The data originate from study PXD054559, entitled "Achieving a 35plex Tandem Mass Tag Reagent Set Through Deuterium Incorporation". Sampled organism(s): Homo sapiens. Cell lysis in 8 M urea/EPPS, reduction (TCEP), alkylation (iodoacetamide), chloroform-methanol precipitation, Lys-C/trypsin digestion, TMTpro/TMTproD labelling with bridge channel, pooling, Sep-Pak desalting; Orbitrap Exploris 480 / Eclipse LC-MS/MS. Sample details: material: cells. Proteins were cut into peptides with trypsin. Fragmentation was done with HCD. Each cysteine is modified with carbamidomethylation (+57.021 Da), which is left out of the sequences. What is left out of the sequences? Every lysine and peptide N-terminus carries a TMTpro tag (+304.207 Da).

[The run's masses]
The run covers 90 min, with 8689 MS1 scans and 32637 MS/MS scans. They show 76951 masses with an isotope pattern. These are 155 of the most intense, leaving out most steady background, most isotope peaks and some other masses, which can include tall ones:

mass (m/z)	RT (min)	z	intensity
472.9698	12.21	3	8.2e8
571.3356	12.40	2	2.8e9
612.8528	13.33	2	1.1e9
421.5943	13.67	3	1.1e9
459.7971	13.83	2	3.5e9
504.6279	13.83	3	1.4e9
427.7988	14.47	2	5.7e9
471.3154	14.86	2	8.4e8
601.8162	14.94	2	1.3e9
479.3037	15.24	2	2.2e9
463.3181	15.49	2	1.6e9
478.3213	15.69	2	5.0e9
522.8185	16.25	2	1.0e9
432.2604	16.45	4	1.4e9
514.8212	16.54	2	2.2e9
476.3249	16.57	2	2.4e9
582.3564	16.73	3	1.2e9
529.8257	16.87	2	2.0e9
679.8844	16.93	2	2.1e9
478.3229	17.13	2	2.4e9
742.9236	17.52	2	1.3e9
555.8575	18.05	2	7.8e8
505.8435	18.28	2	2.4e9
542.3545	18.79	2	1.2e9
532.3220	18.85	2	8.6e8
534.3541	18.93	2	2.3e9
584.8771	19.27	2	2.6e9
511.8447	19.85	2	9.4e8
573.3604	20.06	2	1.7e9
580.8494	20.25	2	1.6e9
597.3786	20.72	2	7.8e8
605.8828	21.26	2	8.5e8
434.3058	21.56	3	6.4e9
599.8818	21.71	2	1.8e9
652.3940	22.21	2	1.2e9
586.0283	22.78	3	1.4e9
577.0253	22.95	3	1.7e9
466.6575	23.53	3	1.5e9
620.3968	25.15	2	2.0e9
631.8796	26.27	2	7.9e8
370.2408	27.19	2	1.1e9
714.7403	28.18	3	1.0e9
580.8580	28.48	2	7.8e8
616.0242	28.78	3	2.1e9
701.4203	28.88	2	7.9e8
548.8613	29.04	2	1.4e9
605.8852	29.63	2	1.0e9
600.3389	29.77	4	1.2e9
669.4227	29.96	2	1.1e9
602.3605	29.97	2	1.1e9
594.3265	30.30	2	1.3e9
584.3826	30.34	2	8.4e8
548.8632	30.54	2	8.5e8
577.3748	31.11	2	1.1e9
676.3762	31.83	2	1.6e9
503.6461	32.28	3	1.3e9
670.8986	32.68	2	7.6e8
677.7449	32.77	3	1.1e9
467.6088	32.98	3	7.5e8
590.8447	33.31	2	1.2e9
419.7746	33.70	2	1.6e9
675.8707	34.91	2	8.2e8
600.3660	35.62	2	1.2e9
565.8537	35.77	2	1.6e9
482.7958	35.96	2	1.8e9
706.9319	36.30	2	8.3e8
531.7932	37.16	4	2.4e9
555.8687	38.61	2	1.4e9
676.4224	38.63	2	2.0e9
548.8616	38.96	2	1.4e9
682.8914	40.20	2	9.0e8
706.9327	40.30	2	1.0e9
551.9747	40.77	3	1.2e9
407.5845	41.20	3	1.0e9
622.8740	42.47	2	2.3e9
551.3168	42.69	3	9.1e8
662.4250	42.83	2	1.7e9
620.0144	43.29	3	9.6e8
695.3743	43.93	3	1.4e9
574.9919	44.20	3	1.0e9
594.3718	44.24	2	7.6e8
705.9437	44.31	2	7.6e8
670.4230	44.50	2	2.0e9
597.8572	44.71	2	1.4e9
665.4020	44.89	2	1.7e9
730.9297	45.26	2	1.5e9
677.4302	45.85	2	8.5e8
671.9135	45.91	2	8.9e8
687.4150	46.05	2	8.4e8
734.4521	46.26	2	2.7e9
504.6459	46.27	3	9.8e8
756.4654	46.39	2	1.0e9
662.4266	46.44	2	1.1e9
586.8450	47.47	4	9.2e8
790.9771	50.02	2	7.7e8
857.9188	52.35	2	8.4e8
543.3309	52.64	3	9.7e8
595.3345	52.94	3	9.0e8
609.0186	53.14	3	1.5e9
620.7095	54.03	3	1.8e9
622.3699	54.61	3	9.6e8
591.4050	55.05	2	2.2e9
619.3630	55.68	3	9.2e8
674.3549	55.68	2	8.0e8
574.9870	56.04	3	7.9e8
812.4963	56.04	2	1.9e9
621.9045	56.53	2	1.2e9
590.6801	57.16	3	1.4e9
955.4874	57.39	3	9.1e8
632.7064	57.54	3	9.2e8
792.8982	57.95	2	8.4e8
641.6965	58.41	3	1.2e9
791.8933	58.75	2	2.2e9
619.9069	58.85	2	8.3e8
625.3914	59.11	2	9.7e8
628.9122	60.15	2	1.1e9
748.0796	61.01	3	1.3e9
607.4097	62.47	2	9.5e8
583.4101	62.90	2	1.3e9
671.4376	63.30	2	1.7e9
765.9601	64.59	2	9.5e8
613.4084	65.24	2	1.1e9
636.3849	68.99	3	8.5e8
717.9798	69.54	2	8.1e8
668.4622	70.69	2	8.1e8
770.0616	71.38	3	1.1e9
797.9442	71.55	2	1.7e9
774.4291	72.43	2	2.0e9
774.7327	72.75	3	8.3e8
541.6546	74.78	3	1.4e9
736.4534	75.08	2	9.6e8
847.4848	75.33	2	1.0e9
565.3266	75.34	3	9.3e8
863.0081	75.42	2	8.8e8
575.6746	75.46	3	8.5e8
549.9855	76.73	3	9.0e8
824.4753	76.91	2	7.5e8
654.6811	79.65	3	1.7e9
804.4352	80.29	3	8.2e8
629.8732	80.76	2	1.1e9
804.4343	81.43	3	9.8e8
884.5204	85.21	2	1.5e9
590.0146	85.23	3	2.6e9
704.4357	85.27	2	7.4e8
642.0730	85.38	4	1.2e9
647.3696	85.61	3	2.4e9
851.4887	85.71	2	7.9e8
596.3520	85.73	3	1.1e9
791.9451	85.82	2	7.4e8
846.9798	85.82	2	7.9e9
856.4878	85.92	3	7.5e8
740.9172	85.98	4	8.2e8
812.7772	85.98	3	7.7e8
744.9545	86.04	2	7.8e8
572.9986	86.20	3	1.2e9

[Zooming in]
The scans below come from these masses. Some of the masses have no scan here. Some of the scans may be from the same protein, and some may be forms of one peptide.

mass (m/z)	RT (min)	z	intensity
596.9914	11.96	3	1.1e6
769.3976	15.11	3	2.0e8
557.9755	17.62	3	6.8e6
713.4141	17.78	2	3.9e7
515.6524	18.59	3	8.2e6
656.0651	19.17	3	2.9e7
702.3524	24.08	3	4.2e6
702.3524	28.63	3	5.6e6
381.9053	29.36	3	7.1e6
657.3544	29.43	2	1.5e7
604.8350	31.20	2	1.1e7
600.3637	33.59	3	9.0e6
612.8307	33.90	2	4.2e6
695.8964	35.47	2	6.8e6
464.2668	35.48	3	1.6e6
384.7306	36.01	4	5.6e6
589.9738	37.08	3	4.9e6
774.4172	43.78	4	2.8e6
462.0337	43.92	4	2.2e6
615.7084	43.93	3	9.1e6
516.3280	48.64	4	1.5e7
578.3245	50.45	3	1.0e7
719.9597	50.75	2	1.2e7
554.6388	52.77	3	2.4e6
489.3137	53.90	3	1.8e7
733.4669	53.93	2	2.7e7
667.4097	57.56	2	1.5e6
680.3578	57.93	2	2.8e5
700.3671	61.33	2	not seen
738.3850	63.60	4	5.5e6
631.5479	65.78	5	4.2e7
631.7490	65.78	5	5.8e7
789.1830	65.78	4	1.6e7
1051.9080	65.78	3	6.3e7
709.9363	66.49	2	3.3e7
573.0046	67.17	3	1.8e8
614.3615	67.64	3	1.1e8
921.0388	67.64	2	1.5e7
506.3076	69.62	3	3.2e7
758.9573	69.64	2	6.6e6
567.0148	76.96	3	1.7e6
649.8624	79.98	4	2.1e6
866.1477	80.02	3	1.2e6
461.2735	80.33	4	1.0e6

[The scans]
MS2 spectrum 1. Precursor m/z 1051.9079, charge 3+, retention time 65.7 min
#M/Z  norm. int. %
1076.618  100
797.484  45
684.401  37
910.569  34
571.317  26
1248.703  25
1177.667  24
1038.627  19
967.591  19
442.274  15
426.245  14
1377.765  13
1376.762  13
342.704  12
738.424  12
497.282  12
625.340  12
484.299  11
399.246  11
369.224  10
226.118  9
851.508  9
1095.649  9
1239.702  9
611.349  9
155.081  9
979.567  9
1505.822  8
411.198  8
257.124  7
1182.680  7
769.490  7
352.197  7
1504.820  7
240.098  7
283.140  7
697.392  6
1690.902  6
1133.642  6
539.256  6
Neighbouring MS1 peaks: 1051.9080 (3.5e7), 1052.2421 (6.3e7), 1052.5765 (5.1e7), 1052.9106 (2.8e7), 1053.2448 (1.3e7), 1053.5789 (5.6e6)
Peak annotations:
- y3 +PPR, 369.224
- y4 +G, 426.245
- y5 +A, 497.282
- y6 +Q, 625.340
- y7 +L, 738.424
- y8 +L, 851.508
- y10 +GA, 979.567
- y11 +P, 1076.618
- y12 +T, 1177.667
- y13 +A, 1248.703
- y14 +Q, 1376.762
- y15 +Q, 1504.820
- b1 +H, 442.274
- b2 +E, 571.317
- b3 +L, 684.401
- b3++, 342.704
- b4 +L, 797.484
- b4++, 399.246
- b5 +L, 910.569
- b6 +G, 967.591
- b6++, 484.299
- b7 +A, 1038.627
- b8 +G, 1095.649
- b9 +S, 1182.680
- b10 +G, 1239.702
- b12++ +PG, 697.392
- y3-NH3, 352.197
- b10-H2O++, 611.349
- a4, 769.490
- internal-GP, 155.081
- internal-PGA, 226.118
- internal-QQ, 257.124
- internal-GPGA, 283.140
- internal-PGAGQ, 411.198
- internal-PGAGQQ, 539.256
- y14 isotope, 1377.765
- y15 isotope, 1505.822
Peptide: HELLLGAGSGPGAGQQQATPGALLQAGPPR
Match probability: 99%
Source protein: U5 small nuclear ribonucleoprotein 40 kDa protein (SNRNP40, Q96DI7)

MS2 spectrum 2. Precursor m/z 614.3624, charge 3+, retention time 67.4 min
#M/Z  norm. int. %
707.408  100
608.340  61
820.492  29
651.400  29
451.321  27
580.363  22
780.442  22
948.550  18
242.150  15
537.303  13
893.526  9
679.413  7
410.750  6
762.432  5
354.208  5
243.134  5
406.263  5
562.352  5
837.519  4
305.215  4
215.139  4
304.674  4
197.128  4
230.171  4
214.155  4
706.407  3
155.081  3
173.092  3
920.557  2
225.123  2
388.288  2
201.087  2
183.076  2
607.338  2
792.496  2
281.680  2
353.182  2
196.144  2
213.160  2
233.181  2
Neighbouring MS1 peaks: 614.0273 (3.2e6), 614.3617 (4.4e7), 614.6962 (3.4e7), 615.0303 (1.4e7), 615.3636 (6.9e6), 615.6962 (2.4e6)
Peak annotations:
- y1 +K, 451.321
- y2 +E, 580.363
- y3 +A, 651.400
- y4 +E, 780.442
- y5 +I, 893.526
- b1 +T, 406.263
- b2 +M, 537.303
- b3 +A, 608.340
- b4 +V, 707.408
- b5 +L, 820.492
- b6 +Q, 948.550
- y2-H2O, 562.352
- y2-H2O++, 281.680
- y4-H2O, 762.432
- a4, 679.413
- a5, 792.496
- a6, 920.557
- internal-EA-CO, 173.092
- internal-EA-H2O, 183.076
- internal-EA, 201.087
- internal-VL, 213.160
- internal-LQ-CO, 214.155
- internal-IE-CO, 215.139
- internal-IE-H2O, 225.123
- internal-LQ, 242.150
- internal-IE, 243.134
- intact tag, 305.215
Peptide: TMAVLQIEAEK
Match probability: 99%
Source protein: NADH dehydrogenase [ubiquinone] 1 beta subcomplex subunit 5, mitochondrial (NDUFB5, O43674)

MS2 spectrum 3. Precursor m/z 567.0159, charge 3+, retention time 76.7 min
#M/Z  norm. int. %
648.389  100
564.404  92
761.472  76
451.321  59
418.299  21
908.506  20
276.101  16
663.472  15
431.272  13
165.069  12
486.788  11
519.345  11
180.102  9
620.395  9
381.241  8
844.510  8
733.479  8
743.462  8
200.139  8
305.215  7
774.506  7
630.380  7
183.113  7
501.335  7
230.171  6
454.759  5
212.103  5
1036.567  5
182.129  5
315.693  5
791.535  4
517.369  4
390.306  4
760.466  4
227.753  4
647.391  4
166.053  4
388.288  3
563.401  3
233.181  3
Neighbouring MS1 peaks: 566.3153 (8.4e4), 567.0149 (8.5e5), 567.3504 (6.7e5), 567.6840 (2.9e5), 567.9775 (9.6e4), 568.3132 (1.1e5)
Peak annotations:
- y1 +K, 451.321
- y2 +L, 564.404
- y3 +V, 663.472
- y4 +Q, 791.535
- b1 +I, 418.299
- b2 +T, 519.345
- b3 +E, 648.389
- b4 +L, 761.472
- b5 +M[Oxidation], 908.506
- b6 +Q, 1036.567
- y4-NH3, 774.506
- b2-H2O, 501.335
- b3-H2O, 630.380
- b4-H2O, 743.462
- b5-CH4SO, 844.510
- a1, 390.306
- a3, 620.395
- a4, 733.479
- internal-M[Oxidation]Q, 276.101
- intact tag, 305.215
Peptide: ITELM[Oxidation]QVLK
Match probability: 99%
Source protein: ATP-binding cassette sub-family D member 3 (ABCD3, P28288)

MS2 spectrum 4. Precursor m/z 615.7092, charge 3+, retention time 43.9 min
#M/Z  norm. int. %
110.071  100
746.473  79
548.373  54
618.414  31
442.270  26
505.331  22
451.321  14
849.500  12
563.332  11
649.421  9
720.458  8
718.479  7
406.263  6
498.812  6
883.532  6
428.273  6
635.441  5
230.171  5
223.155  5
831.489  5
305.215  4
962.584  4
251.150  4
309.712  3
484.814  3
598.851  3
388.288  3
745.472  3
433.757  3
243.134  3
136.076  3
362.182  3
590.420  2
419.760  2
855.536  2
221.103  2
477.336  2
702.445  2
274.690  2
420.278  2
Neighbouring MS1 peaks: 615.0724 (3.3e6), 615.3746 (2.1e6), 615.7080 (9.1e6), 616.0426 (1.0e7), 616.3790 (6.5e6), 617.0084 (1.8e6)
Peak annotations:
- y1 +K, 451.321
- y2 +P, 548.373
- y2++, 274.690
- y3 +T, 649.421
- y4 +A, 720.458
- y5 +E, 849.500
- y6 +I, 962.584
- b1 +T, 406.263
- b2 +V, 505.331
- b3 +L, 618.414
- b4 +Q, 746.473
- b5 +H, 883.532
- b5++, 442.270
- b6++ +I, 498.812
- b7++ +E, 563.332
- b8++ +A, 598.851
- y4-H2O, 702.445
- y5-H2O, 831.489
- b5-NH3++, 433.757
- a2, 477.336
- a3, 590.420
- a4, 718.479
- a5, 855.536
- internal-HI-CO, 223.155
- internal-IE, 243.134
- internal-HI, 251.150
- H immonium, 110.071
- intact tag, 305.215
Peptide: TVLQHIEATPK
Match probability: 99%
Source protein: GREB1-like protein (GREB1L, Q9C091)

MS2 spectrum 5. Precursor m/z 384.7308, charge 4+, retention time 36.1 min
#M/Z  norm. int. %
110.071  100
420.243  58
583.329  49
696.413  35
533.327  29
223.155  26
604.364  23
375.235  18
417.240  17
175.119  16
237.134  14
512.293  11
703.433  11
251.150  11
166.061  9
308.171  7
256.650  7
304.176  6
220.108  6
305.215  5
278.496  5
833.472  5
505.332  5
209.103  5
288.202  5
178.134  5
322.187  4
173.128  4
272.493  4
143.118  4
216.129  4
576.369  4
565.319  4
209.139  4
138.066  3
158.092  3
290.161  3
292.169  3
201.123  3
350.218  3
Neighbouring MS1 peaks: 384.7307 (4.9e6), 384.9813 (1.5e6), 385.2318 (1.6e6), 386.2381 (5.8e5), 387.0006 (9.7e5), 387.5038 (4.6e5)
Peak annotations:
- y1 +R, 175.119
- y2 +L, 288.202
- y3 +S, 375.235
- y4 +H, 512.293
- y4++, 256.650
- y5 +A, 583.329
- y5++, 292.169
- y6 +I, 696.413
- y7 +H, 833.472
- y7++, 417.240
- y7+++, 278.496
- b1 +D, 420.243
- b2 +L, 533.327
- b3 +A, 604.364
- b4 +V, 703.433
- y1-NH3, 158.092
- y5-H2O, 565.319
- a2, 505.332
- a3, 576.369
- internal-SL-CO, 173.128
- internal-SL, 201.123
- internal-AH, 209.103
- internal-VH-CO, 209.139
- internal-HI-CO, 223.155
- internal-VH, 237.134
- internal-HI, 251.150
- internal-AVH, 308.171
- internal-HIA, 322.187
- internal-VHI, 350.218
- H immonium, 110.071
- intact tag, 305.215
Peptide: DLAVHIAHSLR
Match probability: 99%
Source protein: Alanyl-tRNA editing protein Aarsd1 (AARSD1, Q9BTE6)

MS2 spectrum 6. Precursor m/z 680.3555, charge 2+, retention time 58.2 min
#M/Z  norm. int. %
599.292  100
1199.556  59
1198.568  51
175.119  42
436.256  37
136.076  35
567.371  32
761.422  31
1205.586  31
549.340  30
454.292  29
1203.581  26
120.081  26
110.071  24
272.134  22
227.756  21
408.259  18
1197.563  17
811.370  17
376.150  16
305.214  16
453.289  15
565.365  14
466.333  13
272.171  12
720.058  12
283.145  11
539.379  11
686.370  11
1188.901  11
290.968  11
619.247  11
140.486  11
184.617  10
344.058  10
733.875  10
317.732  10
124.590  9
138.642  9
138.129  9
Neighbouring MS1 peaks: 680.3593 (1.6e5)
Peak annotations:
- y1 +R, 175.119
- y4 +YFN, 599.292
- y6 +PD, 811.370
- b1 +M, 436.256
- b2 +L, 549.340
- b4 +PD, 761.422
- y2-NH3, 272.134
- a1, 408.259
- internal-PDY, 376.150
- F immonium, 120.081
- Y immonium, 136.076
- intact tag, 305.214
Peptide: MLPDYFNR
Match probability: 90%
Source protein: TBC1 domain family member 8B (TBC1D8B, Q0IIM8)

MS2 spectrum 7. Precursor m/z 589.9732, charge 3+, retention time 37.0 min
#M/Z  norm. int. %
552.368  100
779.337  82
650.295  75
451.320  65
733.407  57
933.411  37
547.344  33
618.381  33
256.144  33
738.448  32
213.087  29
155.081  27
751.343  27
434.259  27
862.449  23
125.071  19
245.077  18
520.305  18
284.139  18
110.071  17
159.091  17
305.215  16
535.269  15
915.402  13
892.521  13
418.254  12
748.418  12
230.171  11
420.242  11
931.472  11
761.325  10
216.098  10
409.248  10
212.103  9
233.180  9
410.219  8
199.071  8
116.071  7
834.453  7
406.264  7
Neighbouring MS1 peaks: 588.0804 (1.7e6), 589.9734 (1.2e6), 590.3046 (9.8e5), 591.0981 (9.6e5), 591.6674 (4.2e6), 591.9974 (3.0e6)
Peak annotations:
- y1 +K, 451.320
- y2 +T, 552.368
- y3 +W, 738.448
- y4++ +P, 418.254
- y5 +G, 892.521
- b1 +D, 420.242
- b2 +D, 535.269
- b3 +D, 650.295
- b4 +E, 779.337
- b6 +PG, 933.411
- y4-H2O++, 409.248
- b4-H2O, 761.325
- b6-H2O, 915.402
- a4, 751.343
- internal-PG, 155.081
- internal-DE, 245.077
- internal-PW-CO, 256.144
- internal-PW, 284.139
- W immonium, 159.091
- intact tag, 305.215
Peptide: DDDEPGPWTK
Match probability: 99%
Source protein: E3 ubiquitin-protein ligase UHRF1 (UHRF1, Q96T88)

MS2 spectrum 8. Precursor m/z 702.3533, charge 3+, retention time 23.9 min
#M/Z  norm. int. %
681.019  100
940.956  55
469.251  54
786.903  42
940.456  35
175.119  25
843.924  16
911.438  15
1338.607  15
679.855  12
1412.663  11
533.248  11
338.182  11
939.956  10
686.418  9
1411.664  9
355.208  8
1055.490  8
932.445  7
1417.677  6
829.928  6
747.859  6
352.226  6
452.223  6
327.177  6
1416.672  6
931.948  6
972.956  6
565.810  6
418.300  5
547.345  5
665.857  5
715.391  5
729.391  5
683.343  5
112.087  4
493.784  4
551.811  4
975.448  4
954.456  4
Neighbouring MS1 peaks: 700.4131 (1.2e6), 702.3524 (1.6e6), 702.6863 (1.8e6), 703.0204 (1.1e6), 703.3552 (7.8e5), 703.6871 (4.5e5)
Peak annotations:
- y1 +R, 175.119
- y4 +NPM[Oxidation], 533.248
- y8, 975.448
- b1 +I, 418.300
- b2 +E, 547.345
- b3++ +R, 352.226
- b6++ +PGE, 493.784
- b8++ +GS, 565.810
- b10++ +PM, 679.855
- b11++ +V, 729.391
- b12++ +D, 786.903
- b13++ +N, 843.924
- y3-CH4SO, 355.208
- y4-CH4SO, 469.251
- y6-CH4SO, 683.343
- y8-CH4SO, 911.438
- y10-CH4SO, 1055.490
- y13-CH4SO, 1338.607
- b3-NH3, 686.418
- parent-CH4SO+++, 681.019
- R-NH3 immonium, 112.087
Peptide: IERPGEGSPMVDNPM[Oxidation]R
Match probability: 99%
Source protein: E3 ubiquitin-protein ligase UHRF1 (UHRF1, Q96T88)

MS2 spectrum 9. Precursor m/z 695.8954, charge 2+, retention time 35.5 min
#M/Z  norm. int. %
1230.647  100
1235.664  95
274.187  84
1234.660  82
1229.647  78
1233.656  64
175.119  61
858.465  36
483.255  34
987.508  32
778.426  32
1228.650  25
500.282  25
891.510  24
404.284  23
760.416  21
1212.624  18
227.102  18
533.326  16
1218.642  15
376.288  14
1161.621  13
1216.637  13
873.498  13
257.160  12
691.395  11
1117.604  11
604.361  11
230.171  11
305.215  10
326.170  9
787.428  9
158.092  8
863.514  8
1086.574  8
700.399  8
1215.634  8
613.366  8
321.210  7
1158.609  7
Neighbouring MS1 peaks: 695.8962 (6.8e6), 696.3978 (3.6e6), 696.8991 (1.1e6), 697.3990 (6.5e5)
Peak annotations:
- y1 +R, 175.119
- y2 +V, 274.187
- y4 +PE, 500.282
- y5 +L, 613.366
- y6 +S, 700.399
- y7 +S, 787.428
- y8 +A, 858.465
- y9 +E, 987.508
- b1 +V, 404.284
- b2 +E, 533.326
- b3 +A, 604.361
- b4 +S, 691.395
- b5 +S, 778.426
- b6 +L, 891.510
- b8 +PE, 1117.604
- y1-NH3, 158.092
- y2-NH3, 257.160
- y4-NH3, 483.255
- b5-H2O, 760.416
- b6-H2O, 873.498
- a1, 376.288
- a6, 863.514
- internal-PE, 227.102
- internal-PEV, 326.170
- intact tag, 305.215
Peptide: VEASSLPEVR
Match probability: 99%
Source protein: La-related protein 7 (LARP7, Q4G0J3)

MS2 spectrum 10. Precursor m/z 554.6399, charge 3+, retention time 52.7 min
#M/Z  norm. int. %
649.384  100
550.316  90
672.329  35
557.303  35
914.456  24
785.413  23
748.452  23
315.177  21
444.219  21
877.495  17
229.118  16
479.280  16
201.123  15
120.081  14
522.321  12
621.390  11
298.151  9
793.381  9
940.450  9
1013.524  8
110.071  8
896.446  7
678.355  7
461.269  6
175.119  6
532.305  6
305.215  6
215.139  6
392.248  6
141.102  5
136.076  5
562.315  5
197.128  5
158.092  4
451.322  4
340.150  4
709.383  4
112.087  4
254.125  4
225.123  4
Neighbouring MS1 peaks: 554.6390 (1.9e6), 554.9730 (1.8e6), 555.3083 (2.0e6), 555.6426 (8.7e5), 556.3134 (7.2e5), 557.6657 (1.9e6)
Peak annotations:
- y1 +R, 175.119
- y3 +GT[Dehydrated], 315.177
- y3++, 158.092
- y4 +E, 444.219
- y5 +L, 557.303
- y6 +D, 672.329
- y7 +L, 785.413
- y8 +E, 914.456
- y9 +V, 1013.524
- b1 +S, 392.248
- b2 +S, 479.280
- b3 +A, 550.316
- b4 +V, 649.384
- b5 +V, 748.452
- b6 +E, 877.495
- y3-NH3, 298.151
- y8-H2O, 896.446
- b2-H2O, 461.269
- b3-H2O, 532.305
- a3, 522.321
- a4, 621.390
- internal-VE-CO, 201.123
- internal-VE, 229.118
- R-NH3 immonium, 112.087
- intact tag, 305.215
Peptide: SSAVVELDLEGT[Dehydrated]R
Match probability: 85%
Lower-ranked matches: other [15%]
Source protein: La-related protein 7 (LARP7, Q4G0J3)

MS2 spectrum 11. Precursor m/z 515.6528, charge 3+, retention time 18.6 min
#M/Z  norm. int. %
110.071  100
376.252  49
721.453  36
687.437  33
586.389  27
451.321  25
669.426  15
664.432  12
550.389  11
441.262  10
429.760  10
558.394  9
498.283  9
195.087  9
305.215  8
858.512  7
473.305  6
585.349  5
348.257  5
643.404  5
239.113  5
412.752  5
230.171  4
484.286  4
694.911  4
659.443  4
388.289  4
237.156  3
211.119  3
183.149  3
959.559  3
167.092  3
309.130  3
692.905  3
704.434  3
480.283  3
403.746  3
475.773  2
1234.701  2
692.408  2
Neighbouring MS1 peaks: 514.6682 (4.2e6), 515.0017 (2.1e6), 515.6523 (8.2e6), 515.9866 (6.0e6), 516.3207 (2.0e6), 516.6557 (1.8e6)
Peak annotations:
- y1 +K, 451.321
- y2 +V, 550.389
- y3 +N, 664.432
- y4 +G, 721.453
- y5 +H, 858.512
- y5++, 429.760
- y6 +T, 959.559
- y6++, 480.283
- y8++ +PI, 585.349
- b1 +A, 376.252
- b2 +P, 473.305
- b3 +I, 586.389
- b4 +T, 687.437
- b5++ +H, 412.752
- b6++ +G, 441.262
- b7++ +N, 498.283
- b4-H2O, 669.426
- b5-H2O++, 403.746
- a1, 348.257
- a3, 558.394
- a4, 659.443
- internal-HG-CO, 167.092
- internal-HG, 195.087
- internal-TH-CO, 211.119
- internal-TH, 239.113
- internal-HGN, 309.130
- H immonium, 110.071
- intact tag, 305.215
Peptide: APITHGNVK
Match probability: 99%
Source protein: Inactive tyrosine-protein kinase PEAK1 (PEAK1, Q9H792)

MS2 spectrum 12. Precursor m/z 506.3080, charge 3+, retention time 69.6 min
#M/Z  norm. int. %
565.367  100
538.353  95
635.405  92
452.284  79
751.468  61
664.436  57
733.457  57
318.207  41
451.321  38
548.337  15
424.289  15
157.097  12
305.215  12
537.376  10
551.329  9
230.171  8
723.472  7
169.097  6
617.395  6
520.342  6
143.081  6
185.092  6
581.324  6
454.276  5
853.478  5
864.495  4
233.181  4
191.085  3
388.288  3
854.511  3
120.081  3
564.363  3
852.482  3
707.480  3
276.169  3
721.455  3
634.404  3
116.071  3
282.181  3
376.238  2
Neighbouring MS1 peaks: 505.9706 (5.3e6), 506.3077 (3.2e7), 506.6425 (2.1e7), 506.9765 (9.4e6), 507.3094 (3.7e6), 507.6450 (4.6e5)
Peak annotations:
- y1 +K, 451.321
- y2 +S, 538.353
- y3 +P, 635.405
- y3++, 318.207
- y5 +SM, 853.478
- b1 +F, 452.284
- b2 +L, 565.367
- b3 +V, 664.436
- b4 +S, 751.468
- y2-H2O, 520.342
- y3-H2O, 617.395
- b4-H2O, 733.457
- b5-H2O, 864.495
- a1, 424.289
- a2, 537.376
- a4, 723.472
- internal-PS-CO, 157.097
- internal-PS, 185.092
- F immonium, 120.081
- intact tag, 305.215
Peptide: FLVSMPSK
Match probability: 99%
Source protein: Probable RNA-binding protein EIF1AD (EIF1AD, Q8N9N8)

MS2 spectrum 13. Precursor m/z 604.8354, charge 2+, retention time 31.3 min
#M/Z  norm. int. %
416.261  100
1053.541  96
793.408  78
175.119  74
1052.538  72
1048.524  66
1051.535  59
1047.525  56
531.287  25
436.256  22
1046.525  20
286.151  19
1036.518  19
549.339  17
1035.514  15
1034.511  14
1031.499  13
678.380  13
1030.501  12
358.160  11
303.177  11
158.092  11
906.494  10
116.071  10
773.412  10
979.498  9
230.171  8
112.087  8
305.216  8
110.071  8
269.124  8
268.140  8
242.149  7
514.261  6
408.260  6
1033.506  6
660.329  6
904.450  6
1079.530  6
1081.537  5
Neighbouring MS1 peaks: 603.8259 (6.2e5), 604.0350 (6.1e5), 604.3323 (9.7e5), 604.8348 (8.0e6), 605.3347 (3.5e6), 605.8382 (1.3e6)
Peak annotations:
- y1 +R, 175.119
- y2 +Q, 303.177
- y3 +I, 416.261
- y4 +D, 531.287
- y5 +E, 660.329
- y6 +I, 773.412
- b1 +M, 436.256
- b2 +I, 549.339
- b3 +E, 678.380
- b4 +D, 793.408
- b5 +I, 906.494
- y1-NH3, 158.092
- y2-NH3, 286.151
- y4-NH3, 514.261
- a1, 408.260
- internal-IQ, 242.149
- internal-IED, 358.160
- R-NH3 immonium, 112.087
- intact tag, 305.216
Peptide: MIEDIQR
Match probability: 99%
Source protein: Caspase-9 (CASP9, P55211)

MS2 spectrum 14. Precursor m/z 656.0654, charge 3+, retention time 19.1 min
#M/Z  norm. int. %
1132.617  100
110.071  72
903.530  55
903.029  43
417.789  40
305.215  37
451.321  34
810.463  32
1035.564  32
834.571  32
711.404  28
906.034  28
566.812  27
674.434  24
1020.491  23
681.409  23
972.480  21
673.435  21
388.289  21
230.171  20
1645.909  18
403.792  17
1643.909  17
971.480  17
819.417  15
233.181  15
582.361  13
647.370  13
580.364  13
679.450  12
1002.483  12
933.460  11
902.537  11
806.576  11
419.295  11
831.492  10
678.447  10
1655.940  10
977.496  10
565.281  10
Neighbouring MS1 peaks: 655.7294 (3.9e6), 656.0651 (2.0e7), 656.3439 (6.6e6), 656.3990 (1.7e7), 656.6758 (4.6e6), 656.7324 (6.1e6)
Peak annotations:
- y1 +K, 451.321
- y2 +E, 580.364
- y3 +T, 681.409
- y4 +E, 810.463
- y6 +PQ, 1035.564
- y7 +P, 1132.617
- y7++, 566.812
- b2 +PK, 834.571
- b2++, 417.789
- a2, 806.576
- intact tag, 305.215
Peptide: PKPPQETEK
Match probability: 99%
Source protein: RNA-binding protein NOB1 (NOB1, Q9ULX3)

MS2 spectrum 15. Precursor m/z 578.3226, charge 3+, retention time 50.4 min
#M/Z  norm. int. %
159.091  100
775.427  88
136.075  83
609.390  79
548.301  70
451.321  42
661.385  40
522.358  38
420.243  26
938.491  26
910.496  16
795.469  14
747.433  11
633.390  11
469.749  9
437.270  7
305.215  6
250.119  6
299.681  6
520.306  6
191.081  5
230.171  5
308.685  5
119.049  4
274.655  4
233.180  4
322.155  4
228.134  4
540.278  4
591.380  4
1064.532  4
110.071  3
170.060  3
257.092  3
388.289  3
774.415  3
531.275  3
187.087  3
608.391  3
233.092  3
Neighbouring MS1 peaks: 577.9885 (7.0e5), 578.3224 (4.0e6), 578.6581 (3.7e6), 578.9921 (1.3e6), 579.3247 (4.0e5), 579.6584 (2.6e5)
Peak annotations:
- y1 +K, 451.321
- y2 +A, 522.358
- y3 +S, 609.390
- y4 +W, 795.469
- b1 +D, 420.243
- b2 +Q, 548.301
- b3 +L, 661.385
- b4 +N, 775.427
- b5 +Y, 938.491
- y3-H2O, 591.380
- b2-NH3, 531.275
- a2, 520.306
- a3, 633.390
- a4, 747.433
- a5, 910.496
- internal-LN, 228.134
- Y immonium, 136.075
- W immonium, 159.091
- intact tag, 305.215
Peptide: DQLNYWSAK
Match probability: 99%
Source protein: [F-actin]-monooxygenase MICAL1 (MICAL1, Q8TDZ2)

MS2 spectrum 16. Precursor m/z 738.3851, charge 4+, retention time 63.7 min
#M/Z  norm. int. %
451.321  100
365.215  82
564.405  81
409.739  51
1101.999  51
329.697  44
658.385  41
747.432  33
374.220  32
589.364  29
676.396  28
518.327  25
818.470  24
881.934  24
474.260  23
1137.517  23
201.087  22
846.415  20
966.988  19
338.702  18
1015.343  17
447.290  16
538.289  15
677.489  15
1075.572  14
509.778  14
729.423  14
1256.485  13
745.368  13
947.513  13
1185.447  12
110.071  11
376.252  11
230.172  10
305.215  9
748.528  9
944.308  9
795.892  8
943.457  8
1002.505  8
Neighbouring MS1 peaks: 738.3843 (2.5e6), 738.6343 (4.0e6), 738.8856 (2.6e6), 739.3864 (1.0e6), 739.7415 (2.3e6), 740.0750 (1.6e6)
Peak annotations:
- y1 +K, 451.321
- y2 +L, 564.405
- y3 +L, 677.489
- y4 +A, 748.528
- y11++, 745.368
- y12++ +T, 795.892
- y13++ +T, 846.415
- y14++ +A, 881.934
- y16++ +GI, 966.988
- y17++ +A, 1002.505
- b1 +A, 376.252
- b2 +A, 447.290
- b3 +A, 518.327
- b4 +A, 589.364
- b5 +S, 676.396
- b6 +A, 747.432
- b7 +A, 818.470
- b8 +E, 947.513
- b10 +AG, 1075.572
- b5-H2O, 658.385
- b6-H2O, 729.423
- internal-AE, 201.087
- intact tag, 305.215
Peptide: AAAASAAEAGIATTGTEDSDDALLK with a sodium ion in place of a proton (+21.982 Da); the site is not settled
Match probability: 90%
Source protein: 26S proteasome non-ATPase regulatory subunit 4 (PSMD4, P55036) (or a close relative)

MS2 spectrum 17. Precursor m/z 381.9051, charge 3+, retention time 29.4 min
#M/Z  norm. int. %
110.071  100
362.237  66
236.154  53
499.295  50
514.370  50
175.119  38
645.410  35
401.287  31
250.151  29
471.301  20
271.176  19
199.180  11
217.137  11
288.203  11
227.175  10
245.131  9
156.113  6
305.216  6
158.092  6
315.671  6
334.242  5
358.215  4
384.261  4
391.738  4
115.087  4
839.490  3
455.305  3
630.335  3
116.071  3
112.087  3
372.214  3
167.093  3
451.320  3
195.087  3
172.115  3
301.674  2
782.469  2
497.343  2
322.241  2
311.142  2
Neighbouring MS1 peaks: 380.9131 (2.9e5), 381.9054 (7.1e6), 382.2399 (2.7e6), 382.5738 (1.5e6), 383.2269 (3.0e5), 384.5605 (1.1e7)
Peak annotations:
- y1 +R, 175.119
- y2 +I, 288.203
- y3 +I, 401.287
- y4 +L, 514.370
- y5 +M, 645.410
- y6 +H, 782.469
- y6++, 391.738
- b1 +G, 362.237
- b2 +H, 499.295
- b2++, 250.151
- b3 +M, 630.335
- b3++, 315.671
- b4++ +L, 372.214
- y1-NH3, 158.092
- y2-NH3, 271.176
- y3-NH3, 384.261
- y4-NH3, 497.343
- a1, 334.242
- a2, 471.301
- internal-LI-CO, 199.180
- internal-ML-CO, 217.137
- internal-LI, 227.175
- internal-ML, 245.131
- internal-MLI, 358.215
- H immonium, 110.071
- R-NH3 immonium, 112.087
- intact tag, 305.216
Peptide: GHMLIIR
Match probability: 99%
Source protein: GREB1-like protein (GREB1L, Q9C091)

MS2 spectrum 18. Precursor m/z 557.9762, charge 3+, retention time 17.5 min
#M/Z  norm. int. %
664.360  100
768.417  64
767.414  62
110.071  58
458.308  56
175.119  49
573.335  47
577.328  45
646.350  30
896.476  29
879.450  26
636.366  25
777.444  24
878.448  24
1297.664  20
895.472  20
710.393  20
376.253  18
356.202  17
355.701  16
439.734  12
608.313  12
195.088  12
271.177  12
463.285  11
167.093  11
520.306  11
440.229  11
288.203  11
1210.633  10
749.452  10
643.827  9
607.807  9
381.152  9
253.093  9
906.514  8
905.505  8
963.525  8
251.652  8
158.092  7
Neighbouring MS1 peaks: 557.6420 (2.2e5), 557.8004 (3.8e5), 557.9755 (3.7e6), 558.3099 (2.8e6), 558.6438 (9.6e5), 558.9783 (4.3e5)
Peak annotations:
- y1 +R, 175.119
- y2 +L, 288.203
- y4 +AV, 458.308
- y5 +D, 573.335
- y6 +H, 710.393
- y6++, 355.701
- y7 +G, 767.414
- y8 +Q, 895.472
- b1 +A, 376.253
- b2 +S, 463.285
- b3 +G, 520.306
- b4 +G, 577.328
- b5 +S, 664.360
- b6 +L, 777.444
- b7 +Q, 905.505
- b10++ +GHD, 607.807
- y1-NH3, 158.092
- y2-NH3, 271.177
- y8-NH3, 878.448
- b5-H2O, 646.350
- a5, 636.366
- a6, 749.452
- internal-GH-CO, 167.093
- internal-GH, 195.088
- internal-HD, 253.093
- internal-GHDA, 381.152
- H immonium, 110.071
- b10++ isotope, 608.313
- y8-NH3 isotope, 879.450
- b7 isotope, 906.514
Peptide: ASGGSLQGHDAVLR
Match probability: 99%
Source protein: Neuroguidin (NGDN, Q8NEJ9)

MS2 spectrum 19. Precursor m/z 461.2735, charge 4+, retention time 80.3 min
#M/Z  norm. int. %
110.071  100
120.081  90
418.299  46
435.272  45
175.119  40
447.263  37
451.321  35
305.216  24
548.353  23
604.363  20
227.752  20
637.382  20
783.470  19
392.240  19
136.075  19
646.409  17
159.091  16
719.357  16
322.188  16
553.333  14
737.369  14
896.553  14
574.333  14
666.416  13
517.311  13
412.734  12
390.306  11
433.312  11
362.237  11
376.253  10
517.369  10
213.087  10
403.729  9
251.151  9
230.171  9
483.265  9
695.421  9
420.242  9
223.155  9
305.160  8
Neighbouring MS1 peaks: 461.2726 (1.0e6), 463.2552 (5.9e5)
Peak annotations:
- y1 +R, 175.119
- y2 +F, 322.188
- y3 +L, 435.272
- y4 +I, 548.353
- y5 +F, 695.421
- b1 +L, 418.299
- b2 +V, 517.369
- b3 +E, 646.409
- b4 +H, 783.470
- b4++, 392.240
- b5 +L, 896.553
- b6++ +H, 517.311
- b7++ +N, 574.333
- y2-NH3, 305.160
- a1, 390.306
- internal-HL-CO, 223.155
- internal-HL, 251.151
- H immonium, 110.071
- F immonium, 120.081
- intact tag, 305.216
Peptide: LVEHLHNFILFR
Match probability: 99%
Source protein: ATP-binding cassette sub-family D member 3 (ABCD3, P28288)

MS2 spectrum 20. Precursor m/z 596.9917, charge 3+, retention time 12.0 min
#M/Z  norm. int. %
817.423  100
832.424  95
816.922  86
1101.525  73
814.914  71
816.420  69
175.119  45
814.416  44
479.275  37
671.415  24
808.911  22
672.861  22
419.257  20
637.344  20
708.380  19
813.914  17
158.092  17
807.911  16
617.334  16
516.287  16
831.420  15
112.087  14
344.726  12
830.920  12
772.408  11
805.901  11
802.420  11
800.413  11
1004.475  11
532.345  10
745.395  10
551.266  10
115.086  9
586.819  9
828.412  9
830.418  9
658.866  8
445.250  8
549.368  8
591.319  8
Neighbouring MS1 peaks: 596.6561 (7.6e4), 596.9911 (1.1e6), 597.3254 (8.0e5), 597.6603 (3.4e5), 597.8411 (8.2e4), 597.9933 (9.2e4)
Peak annotations:
- y1 +R, 175.119
- y4 +AQA, 445.250
- y5 +A, 516.287
- y6 +T, 617.334
- y7 +Q, 745.395
- y8 +S, 832.424
- y10 +GD, 1004.475
- y11 +P, 1101.525
- y11++, 551.266
- b1 +N, 419.257
- b2 +L, 532.345
- b3++ +R, 344.726
- b6++ +PGD, 479.275
- b8++ +SQ, 586.819
- b9++ +T, 637.344
- b10++ +A, 672.861
- b11++ +A, 708.380
- b12++ +Q, 772.408
- y1-NH3, 158.092
- y8-H2O, 814.416
- b3-NH3, 671.415
- parent-NH3+++, 591.319
- R-NH3 immonium, 112.087
Peptide: NLRPGDSQTAAQAR
Match probability: 99%
Source protein: Immunity-related GTPase family Q protein (IRGQ, Q8WZA9)

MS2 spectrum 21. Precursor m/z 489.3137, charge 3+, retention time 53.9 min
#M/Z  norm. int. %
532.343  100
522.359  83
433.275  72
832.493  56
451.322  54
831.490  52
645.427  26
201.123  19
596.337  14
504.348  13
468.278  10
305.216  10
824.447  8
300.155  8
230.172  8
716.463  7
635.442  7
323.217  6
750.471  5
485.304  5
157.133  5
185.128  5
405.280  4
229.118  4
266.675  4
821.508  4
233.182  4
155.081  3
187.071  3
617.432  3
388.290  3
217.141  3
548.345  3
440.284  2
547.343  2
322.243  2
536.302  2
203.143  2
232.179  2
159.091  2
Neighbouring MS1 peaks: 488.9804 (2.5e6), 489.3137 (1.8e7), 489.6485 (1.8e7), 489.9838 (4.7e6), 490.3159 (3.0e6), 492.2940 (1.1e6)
Peak annotations:
- y1 +K, 451.322
- y2 +A, 522.359
- y3 +I, 635.442
- y4 +D, 750.471
- y5 +A, 821.508
- b1 +Q, 433.275
- b2 +V, 532.343
- b3 +L, 645.427
- b4 +A, 716.463
- b5 +D, 831.490
- a1, 405.280
- a2, 504.348
- a3, 617.432
- internal-LA-CO, 157.133
- internal-LA, 185.128
- internal-AD, 187.071
- internal-DI-CO, 201.123
- internal-DI, 229.118
- internal-LAD, 300.155
- intact tag, 305.216
Peptide: QVLADIAK
Match probability: 99%
Source protein: La-related protein 7 (LARP7, Q4G0J3)

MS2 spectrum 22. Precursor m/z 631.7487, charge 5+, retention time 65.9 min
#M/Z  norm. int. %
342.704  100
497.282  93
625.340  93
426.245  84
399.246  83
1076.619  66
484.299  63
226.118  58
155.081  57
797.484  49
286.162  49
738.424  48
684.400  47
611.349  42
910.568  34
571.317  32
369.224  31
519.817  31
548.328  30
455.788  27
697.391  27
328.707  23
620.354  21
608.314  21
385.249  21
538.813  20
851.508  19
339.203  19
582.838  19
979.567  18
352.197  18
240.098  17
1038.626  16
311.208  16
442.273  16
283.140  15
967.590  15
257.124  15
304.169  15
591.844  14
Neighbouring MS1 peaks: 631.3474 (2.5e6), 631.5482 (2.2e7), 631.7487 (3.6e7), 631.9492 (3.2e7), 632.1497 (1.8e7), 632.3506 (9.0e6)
Peak annotations:
- y3 +PPR, 369.224
- y4 +G, 426.245
- y5 +A, 497.282
- y6 +Q, 625.340
- y7 +L, 738.424
- y8 +L, 851.508
- y10 +GA, 979.567
- y11 +P, 1076.619
- y11++, 538.813
- b1 +H, 442.273
- b2 +E, 571.317
- b2++, 286.162
- b3 +L, 684.400
- b3++, 342.704
- b4 +L, 797.484
- b4++, 399.246
- b5 +L, 910.568
- b5++, 455.788
- b6 +G, 967.590
- b6++, 484.299
- b7 +A, 1038.626
- b7++, 519.817
- b8++ +G, 548.328
- b9++ +S, 591.844
- b10++ +G, 620.354
- b12++ +PG, 697.391
- y3-NH3, 352.197
- y6-NH3, 608.314
- b9-H2O++, 582.838
- b10-H2O++, 611.349
- internal-GP, 155.081
- internal-PGA, 226.118
- internal-QQ, 257.124
- internal-GPGA, 283.140
- internal-PGAL, 339.203
Peptide: HELLLGAGSGPGAGQQQATPGALLQAGPPR selected as M+1
Match probability: 98%
Source protein: U5 small nuclear ribonucleoprotein 40 kDa protein (SNRNP40, Q96DI7)

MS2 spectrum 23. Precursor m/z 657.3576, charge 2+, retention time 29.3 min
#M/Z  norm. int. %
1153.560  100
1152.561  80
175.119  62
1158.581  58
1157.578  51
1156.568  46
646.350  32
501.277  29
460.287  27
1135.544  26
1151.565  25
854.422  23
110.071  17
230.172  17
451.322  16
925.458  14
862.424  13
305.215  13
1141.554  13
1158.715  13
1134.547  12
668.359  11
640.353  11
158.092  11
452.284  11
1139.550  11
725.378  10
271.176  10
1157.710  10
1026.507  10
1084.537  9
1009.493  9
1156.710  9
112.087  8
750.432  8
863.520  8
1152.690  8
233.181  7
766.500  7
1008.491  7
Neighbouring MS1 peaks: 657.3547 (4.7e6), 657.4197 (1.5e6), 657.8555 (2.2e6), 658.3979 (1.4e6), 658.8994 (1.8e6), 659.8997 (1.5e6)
Peak annotations:
- y1 +R, 175.119
- y4 +ATL, 460.287
- y6 +GE, 646.350
- y8 +SE, 862.424
- b1 +F, 452.284
- b3 +SE, 668.359
- b4 +G, 725.378
- b5 +E, 854.422
- b6 +A, 925.458
- b7 +T, 1026.507
- y1-NH3, 158.092
- y2-NH3, 271.176
- b7-H2O, 1008.491
- R-NH3 immonium, 112.087
- intact tag, 305.215
Peptide: FSEGEATLR
Match probability: 99%
Source protein: Glutamine--tRNA ligase (QARS1, P47897)

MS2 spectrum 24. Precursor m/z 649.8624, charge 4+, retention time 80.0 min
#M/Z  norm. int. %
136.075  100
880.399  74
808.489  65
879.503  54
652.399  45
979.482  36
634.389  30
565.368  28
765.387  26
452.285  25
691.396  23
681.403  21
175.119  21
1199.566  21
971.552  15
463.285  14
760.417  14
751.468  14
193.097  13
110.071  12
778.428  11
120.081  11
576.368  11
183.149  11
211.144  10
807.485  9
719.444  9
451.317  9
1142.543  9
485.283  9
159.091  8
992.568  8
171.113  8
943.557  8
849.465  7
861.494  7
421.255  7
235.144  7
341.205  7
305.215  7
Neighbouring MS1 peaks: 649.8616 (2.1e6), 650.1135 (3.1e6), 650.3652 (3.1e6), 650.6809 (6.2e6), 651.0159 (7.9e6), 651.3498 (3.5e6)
Peak annotations:
- y1 +R, 175.119
- y5, 485.283
- y7 +PV, 681.403
- y7++, 341.205
- y9 +PT, 879.503
- b2 +AS, 463.285
- b3 +L, 576.368
- b4 +D, 691.396
- b5 +S, 778.428
- b6 +A, 849.465
- y9-H2O, 861.494
- b5-H2O, 760.417
- intact tag, 305.215
Peptide: ASLDSAGGSGSSPILLPTPVVGGPR
Match probability: 90%
Source protein: Rhotekin (RTKN, Q9BST9)
Likely also present: FISVGYVDDTQFVR, charge 3, m/z 650.68; its peaks: y3 421.255, b2 565.368, b3 652.399, b4 751.468, y6 765.387, b5 808.489, b6 971.552, y8 979.482, y9 1142.543, y10 1199.566

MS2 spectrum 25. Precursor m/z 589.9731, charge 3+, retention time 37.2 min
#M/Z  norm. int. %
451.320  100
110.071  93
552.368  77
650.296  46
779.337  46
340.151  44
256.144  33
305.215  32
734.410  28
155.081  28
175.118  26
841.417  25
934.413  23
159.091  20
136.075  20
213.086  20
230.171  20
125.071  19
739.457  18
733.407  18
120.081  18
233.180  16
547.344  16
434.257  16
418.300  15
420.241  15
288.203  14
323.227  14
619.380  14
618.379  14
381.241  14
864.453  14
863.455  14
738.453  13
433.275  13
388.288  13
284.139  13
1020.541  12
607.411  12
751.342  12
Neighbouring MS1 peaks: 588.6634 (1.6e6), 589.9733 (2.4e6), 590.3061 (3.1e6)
The same precursor as scan 7 and at about the same time. Recurring here: that scan's b1, b3, b4, y1, y2 and y3.
Peak annotations:
- y1 +K, 451.320
- y2 +T, 552.368
- y3 +W, 738.453
- b1 +D, 420.241
- b3 +DD, 650.296
- b4 +E, 779.337
- a4, 751.342
- W immonium, 159.091
- intact tag, 305.215
Peptide: DDDEPGPWTK
Match probability: 99%
Source protein: E3 ubiquitin-protein ligase UHRF1 (UHRF1, Q96T88)

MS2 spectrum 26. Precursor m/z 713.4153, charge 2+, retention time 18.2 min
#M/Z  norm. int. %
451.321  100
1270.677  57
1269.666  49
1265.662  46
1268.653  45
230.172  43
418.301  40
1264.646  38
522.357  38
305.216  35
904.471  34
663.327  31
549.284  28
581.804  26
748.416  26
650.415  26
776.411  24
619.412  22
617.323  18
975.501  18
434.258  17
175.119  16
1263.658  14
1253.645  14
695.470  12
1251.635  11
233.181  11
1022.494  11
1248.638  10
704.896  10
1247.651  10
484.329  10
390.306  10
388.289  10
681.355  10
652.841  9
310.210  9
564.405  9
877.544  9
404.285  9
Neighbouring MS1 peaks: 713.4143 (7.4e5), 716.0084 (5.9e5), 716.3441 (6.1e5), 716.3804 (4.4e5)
Peak annotations:
- y1 +K, 451.321
- y2 +A, 522.357
- y3 +Q, 650.415
- y5 +NI, 877.544
- b1 +E, 434.258
- b2 +D, 549.284
- b3 +N, 663.327
- b4 +I, 776.411
- b5 +Q, 904.471
- b6 +A, 975.501
- a4, 748.416
- parent-NH3++, 704.896
- intact tag, 305.216
Peptide: EDNIQAK
Match probability: 99%
Source protein: La-related protein 7 (LARP7, Q4G0J3)

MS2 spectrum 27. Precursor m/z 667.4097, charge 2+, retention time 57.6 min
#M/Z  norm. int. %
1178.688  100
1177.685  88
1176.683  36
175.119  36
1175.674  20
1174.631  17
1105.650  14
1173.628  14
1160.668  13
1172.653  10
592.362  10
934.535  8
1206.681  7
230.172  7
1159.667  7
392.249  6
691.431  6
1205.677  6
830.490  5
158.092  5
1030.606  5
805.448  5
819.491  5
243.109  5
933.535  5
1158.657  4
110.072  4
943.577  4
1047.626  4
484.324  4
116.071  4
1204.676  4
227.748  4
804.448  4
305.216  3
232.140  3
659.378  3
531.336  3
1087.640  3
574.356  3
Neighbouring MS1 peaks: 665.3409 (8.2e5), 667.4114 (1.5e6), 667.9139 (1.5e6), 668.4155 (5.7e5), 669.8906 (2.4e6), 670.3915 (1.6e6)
Peak annotations:
- y1 +R, 175.119
- b1 +S, 392.249
- b3 +LS, 592.362
- b4 +V, 691.431
- b5 +Q, 819.491
- b6 +N, 933.535
- y1-NH3, 158.092
- b3-H2O, 574.356
- intact tag, 305.216
Peptide: SLSVQNLIR
Match probability: 99%
Source protein: Potassium voltage-gated channel subfamily KQT member 5 (KCNQ5, Q9NR82)

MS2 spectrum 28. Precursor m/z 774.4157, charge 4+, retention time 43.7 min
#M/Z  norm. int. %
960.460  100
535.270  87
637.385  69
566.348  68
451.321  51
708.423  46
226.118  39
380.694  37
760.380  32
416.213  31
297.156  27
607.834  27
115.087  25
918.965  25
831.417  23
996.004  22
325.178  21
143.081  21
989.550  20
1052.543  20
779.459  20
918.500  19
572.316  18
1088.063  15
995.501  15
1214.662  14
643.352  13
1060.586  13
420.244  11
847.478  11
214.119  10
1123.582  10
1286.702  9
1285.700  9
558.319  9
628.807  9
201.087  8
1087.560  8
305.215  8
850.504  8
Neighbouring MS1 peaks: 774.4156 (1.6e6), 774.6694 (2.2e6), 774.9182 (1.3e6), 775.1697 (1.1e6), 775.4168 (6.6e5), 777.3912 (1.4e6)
Peak annotations:
- y1 +K, 451.321
- y2 +D, 566.348
- y3 +A, 637.385
- y4 +A, 708.423
- y5 +A, 779.459
- y6 +A, 850.504
- b1 +D, 420.244
- b2 +D, 535.270
- b4 +PQ, 760.380
- b5 +A, 831.417
- b6 +E, 960.460
- b17++, 995.501
- b19++ +LA, 1087.560
- internal-AA-CO, 115.087
- internal-AA, 143.081
- internal-AE, 201.087
- internal-AAA, 214.119
- internal-PQ, 226.118
- internal-PQA, 297.156
- intact tag, 305.215
- b17++ isotope, 996.004
- b19++ isotope, 1088.063
Peptide: DDPQAEPQAPGRPTAPGLAAAAAADK
Match probability: 99%
Source protein: Protein FAM8A1 (FAM8A1, Q9UBU6)

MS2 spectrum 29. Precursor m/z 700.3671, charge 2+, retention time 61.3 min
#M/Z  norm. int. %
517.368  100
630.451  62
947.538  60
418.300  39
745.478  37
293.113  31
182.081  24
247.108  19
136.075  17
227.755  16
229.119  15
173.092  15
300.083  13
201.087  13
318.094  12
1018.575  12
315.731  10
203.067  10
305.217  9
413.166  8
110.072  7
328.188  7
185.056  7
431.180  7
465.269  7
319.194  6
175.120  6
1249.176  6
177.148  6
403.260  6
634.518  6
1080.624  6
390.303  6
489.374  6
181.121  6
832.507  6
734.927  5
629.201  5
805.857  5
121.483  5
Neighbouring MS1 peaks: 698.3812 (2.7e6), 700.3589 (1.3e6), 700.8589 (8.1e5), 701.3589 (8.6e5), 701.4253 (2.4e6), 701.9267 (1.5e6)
Peak annotations:
- y1 +Y, 182.081
- b1 +I, 418.300
- b2 +V, 517.368
- b3 +L, 630.451
- b4 +D, 745.478
- b5 +S, 832.507
- b6 +D, 947.538
- b7 +A, 1018.575
- y2-H2O, 293.113
- a1, 390.303
- a2, 489.374
- internal-AE-CO, 173.092
- internal-DS-H2O, 185.056
- internal-AE, 201.087
- internal-DS, 203.067
- internal-LD, 229.119
- internal-DSD-H2O, 300.083
- internal-DSD, 318.094
- internal-VLD, 328.188
- internal-LDSD, 431.180
- Y immonium, 136.075
- intact tag, 305.217
Peptide: IVLDSDAAEY
Match probability: 99%
Source protein: 1,4-alpha-glucan-branching enzyme (GBE1, Q04446)

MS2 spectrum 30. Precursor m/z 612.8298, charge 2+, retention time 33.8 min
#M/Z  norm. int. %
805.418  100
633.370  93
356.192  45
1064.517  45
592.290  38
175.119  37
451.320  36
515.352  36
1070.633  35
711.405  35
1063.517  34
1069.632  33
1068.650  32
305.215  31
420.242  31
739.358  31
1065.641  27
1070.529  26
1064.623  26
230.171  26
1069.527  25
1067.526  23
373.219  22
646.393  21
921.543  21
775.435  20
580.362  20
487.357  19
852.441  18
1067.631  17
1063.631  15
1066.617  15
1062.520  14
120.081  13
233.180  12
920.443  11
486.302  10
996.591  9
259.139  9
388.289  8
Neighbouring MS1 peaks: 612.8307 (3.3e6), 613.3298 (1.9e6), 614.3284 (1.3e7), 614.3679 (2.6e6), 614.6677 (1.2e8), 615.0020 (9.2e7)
Peak annotations:
- y1 +R, 175.119
- y3 +PT, 373.219
- y4 +L, 486.302
- y5 +F, 633.370
- y7 +GD, 805.418
- b1 +N[Deamidated], 420.242
- b3 +GD, 592.290
- b4 +F, 739.358
- b5 +L, 852.441
- y2-NH3, 259.139
- y3-NH3, 356.192
- F immonium, 120.081
- intact tag, 305.215
Peptide: N[Deamidated]GDFLPTR
Match probability: 99%
Source protein: 26S proteasome non-ATPase regulatory subunit 4 (PSMD4, P55036) (or a close relative)

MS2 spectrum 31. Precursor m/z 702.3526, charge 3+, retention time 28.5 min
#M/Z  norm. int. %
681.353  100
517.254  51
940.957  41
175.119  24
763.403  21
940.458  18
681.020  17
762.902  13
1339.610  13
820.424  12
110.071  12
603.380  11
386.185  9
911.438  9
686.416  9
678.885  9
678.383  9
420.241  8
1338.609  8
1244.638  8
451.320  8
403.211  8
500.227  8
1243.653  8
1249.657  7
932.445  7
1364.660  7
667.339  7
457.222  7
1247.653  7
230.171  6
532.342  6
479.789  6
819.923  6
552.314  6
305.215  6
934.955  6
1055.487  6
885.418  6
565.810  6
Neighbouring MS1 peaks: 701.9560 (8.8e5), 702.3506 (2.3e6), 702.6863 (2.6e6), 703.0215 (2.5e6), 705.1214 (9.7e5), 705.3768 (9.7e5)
Peak annotations:
- y1 +R, 175.119
- y3 +PM, 403.211
- y4 +N, 517.254
- b8++, 565.810
- y3-NH3, 386.185
- y4-NH3, 500.227
- y8-CH4SO, 911.438
- y10-CH4SO, 1055.487
- y13-CH4SO, 1338.609
- b3-NH3, 686.416
- parent-CH4SO+++, 681.020
- intact tag, 305.215
- y13-CH4SO isotope, 1339.610
Peptide: IERPGEGSPM[Oxidation]VDNPMR
Match probability: 90%
Source protein: E3 ubiquitin-protein ligase UHRF1 (UHRF1, Q96T88)

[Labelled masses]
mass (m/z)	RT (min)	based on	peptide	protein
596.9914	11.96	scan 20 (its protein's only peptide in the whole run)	NLRPGDSQTAAQAR	IRGQ (rests on one peptide)
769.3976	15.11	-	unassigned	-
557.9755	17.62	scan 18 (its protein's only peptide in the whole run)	ASGGSLQGHDAVLR	NGDN (rests on one peptide)
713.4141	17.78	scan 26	EDNIQAK	LARP7
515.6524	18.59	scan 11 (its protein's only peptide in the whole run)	APITHGNVK	PEAK1 (rests on one peptide)
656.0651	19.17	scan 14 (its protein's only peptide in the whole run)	PKPPQETEK	NOB1 (rests on one peptide)
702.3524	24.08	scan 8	IERPGEGSPMVDNPM[Oxidation]R	UHRF1
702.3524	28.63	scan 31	IERPGEGSPM[Oxidation]VDNPMR	UHRF1
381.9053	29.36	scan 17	GHMLIIR	GREB1L
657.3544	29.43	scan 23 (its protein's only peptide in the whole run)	FSEGEATLR	QARS1 (rests on one peptide)
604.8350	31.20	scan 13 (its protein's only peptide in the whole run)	MIEDIQR	CASP9 (rests on one peptide)
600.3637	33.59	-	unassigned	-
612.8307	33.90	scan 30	N[Deamidated]GDFLPTR	PSMD4 (or a close relative)
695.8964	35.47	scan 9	VEASSLPEVR	LARP7
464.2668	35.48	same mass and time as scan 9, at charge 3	VEASSLPEVR	LARP7
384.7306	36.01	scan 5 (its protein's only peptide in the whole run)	DLAVHIAHSLR	AARSD1 (rests on one peptide)
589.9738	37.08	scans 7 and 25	DDDEPGPWTK	UHRF1
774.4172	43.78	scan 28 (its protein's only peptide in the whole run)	DDPQAEPQAPGRPTAPGLAAAAAADK	FAM8A1 (rests on one peptide)
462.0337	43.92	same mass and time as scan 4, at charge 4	TVLQHIEATPK	GREB1L
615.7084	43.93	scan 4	TVLQHIEATPK	GREB1L
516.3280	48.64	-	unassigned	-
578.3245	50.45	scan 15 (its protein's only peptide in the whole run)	DQLNYWSAK	MICAL1 (rests on one peptide)
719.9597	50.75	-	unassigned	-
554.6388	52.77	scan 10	SSAVVELDLEGT[Dehydrated]R	LARP7
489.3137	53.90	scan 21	QVLADIAK	LARP7
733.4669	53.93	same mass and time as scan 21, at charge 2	QVLADIAK	LARP7
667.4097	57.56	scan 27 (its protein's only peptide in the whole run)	SLSVQNLIR	KCNQ5 (rests on one peptide)
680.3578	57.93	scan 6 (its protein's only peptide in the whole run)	MLPDYFNR	TBC1D8B (rests on one peptide)
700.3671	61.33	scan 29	IVLDSDAAEY	GBE1
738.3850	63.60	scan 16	AAAASAAEAGIATTGTEDSDDALLK with a sodium ion in place of a proton (+21.982 Da) (unlocalised)	PSMD4 (or a close relative)
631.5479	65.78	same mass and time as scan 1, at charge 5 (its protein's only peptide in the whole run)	HELLLGAGSGPGAGQQQATPGALLQAGPPR	SNRNP40 (rests on one peptide)
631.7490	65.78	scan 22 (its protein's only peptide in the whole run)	HELLLGAGSGPGAGQQQATPGALLQAGPPR selected as M+1	SNRNP40 (rests on one peptide)
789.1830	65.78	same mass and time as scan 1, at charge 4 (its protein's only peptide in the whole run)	HELLLGAGSGPGAGQQQATPGALLQAGPPR	SNRNP40 (rests on one peptide)
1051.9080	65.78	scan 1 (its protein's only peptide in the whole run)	HELLLGAGSGPGAGQQQATPGALLQAGPPR	SNRNP40 (rests on one peptide)
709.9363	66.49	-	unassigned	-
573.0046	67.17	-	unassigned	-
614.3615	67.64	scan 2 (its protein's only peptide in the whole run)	TMAVLQIEAEK	NDUFB5 (rests on one peptide)
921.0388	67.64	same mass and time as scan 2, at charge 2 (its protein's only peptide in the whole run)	TMAVLQIEAEK	NDUFB5 (rests on one peptide)
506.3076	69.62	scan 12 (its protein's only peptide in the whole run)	FLVSMPSK	EIF1AD (rests on one peptide)
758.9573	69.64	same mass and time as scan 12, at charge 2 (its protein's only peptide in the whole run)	FLVSMPSK	EIF1AD (rests on one peptide)
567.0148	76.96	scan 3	ITELM[Oxidation]QVLK	ABCD3
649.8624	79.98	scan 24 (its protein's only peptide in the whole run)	ASLDSAGGSGSSPILLPTPVVGGPR	RTKN (rests on one peptide)
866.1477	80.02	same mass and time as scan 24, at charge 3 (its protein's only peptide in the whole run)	ASLDSAGGSGSSPILLPTPVVGGPR	RTKN (rests on one peptide)
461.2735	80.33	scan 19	LVEHLHNFILFR	ABCD3

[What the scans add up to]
- Scans 3 and 19: 2 peptides of ATP-binding cassette sub-family D member 3 (ABCD3, P28288). These scans cover residues 299-310 and 391-399 of its 659 residues.
- Scans 4 and 17: 2 peptides of GREB1-like protein (GREB1L, Q9C091). These scans cover residues 955-961 and 1650-1660 of its 1923 residues.
- Scans 7, 8, 25 and 31: 2 peptides of E3 ubiquitin-protein ligase UHRF1 (UHRF1, Q96T88). These scans cover residues 280-295 and 583-592 of its 793 residues.
- Scans 9, 10, 21 and 26: 4 peptides of La-related protein 7 (LARP7, Q4G0J3). These scans cover residues 33-40, 96-108, 231-237 and 282-291 of its 582 residues.
- Scans 16 and 30: 2 peptides of 26S proteasome non-ATPase regulatory subunit 4 (PSMD4, P55036). These scans cover residues 18-25 and 238-262 of its 377 residues. Each could also come from a close relative.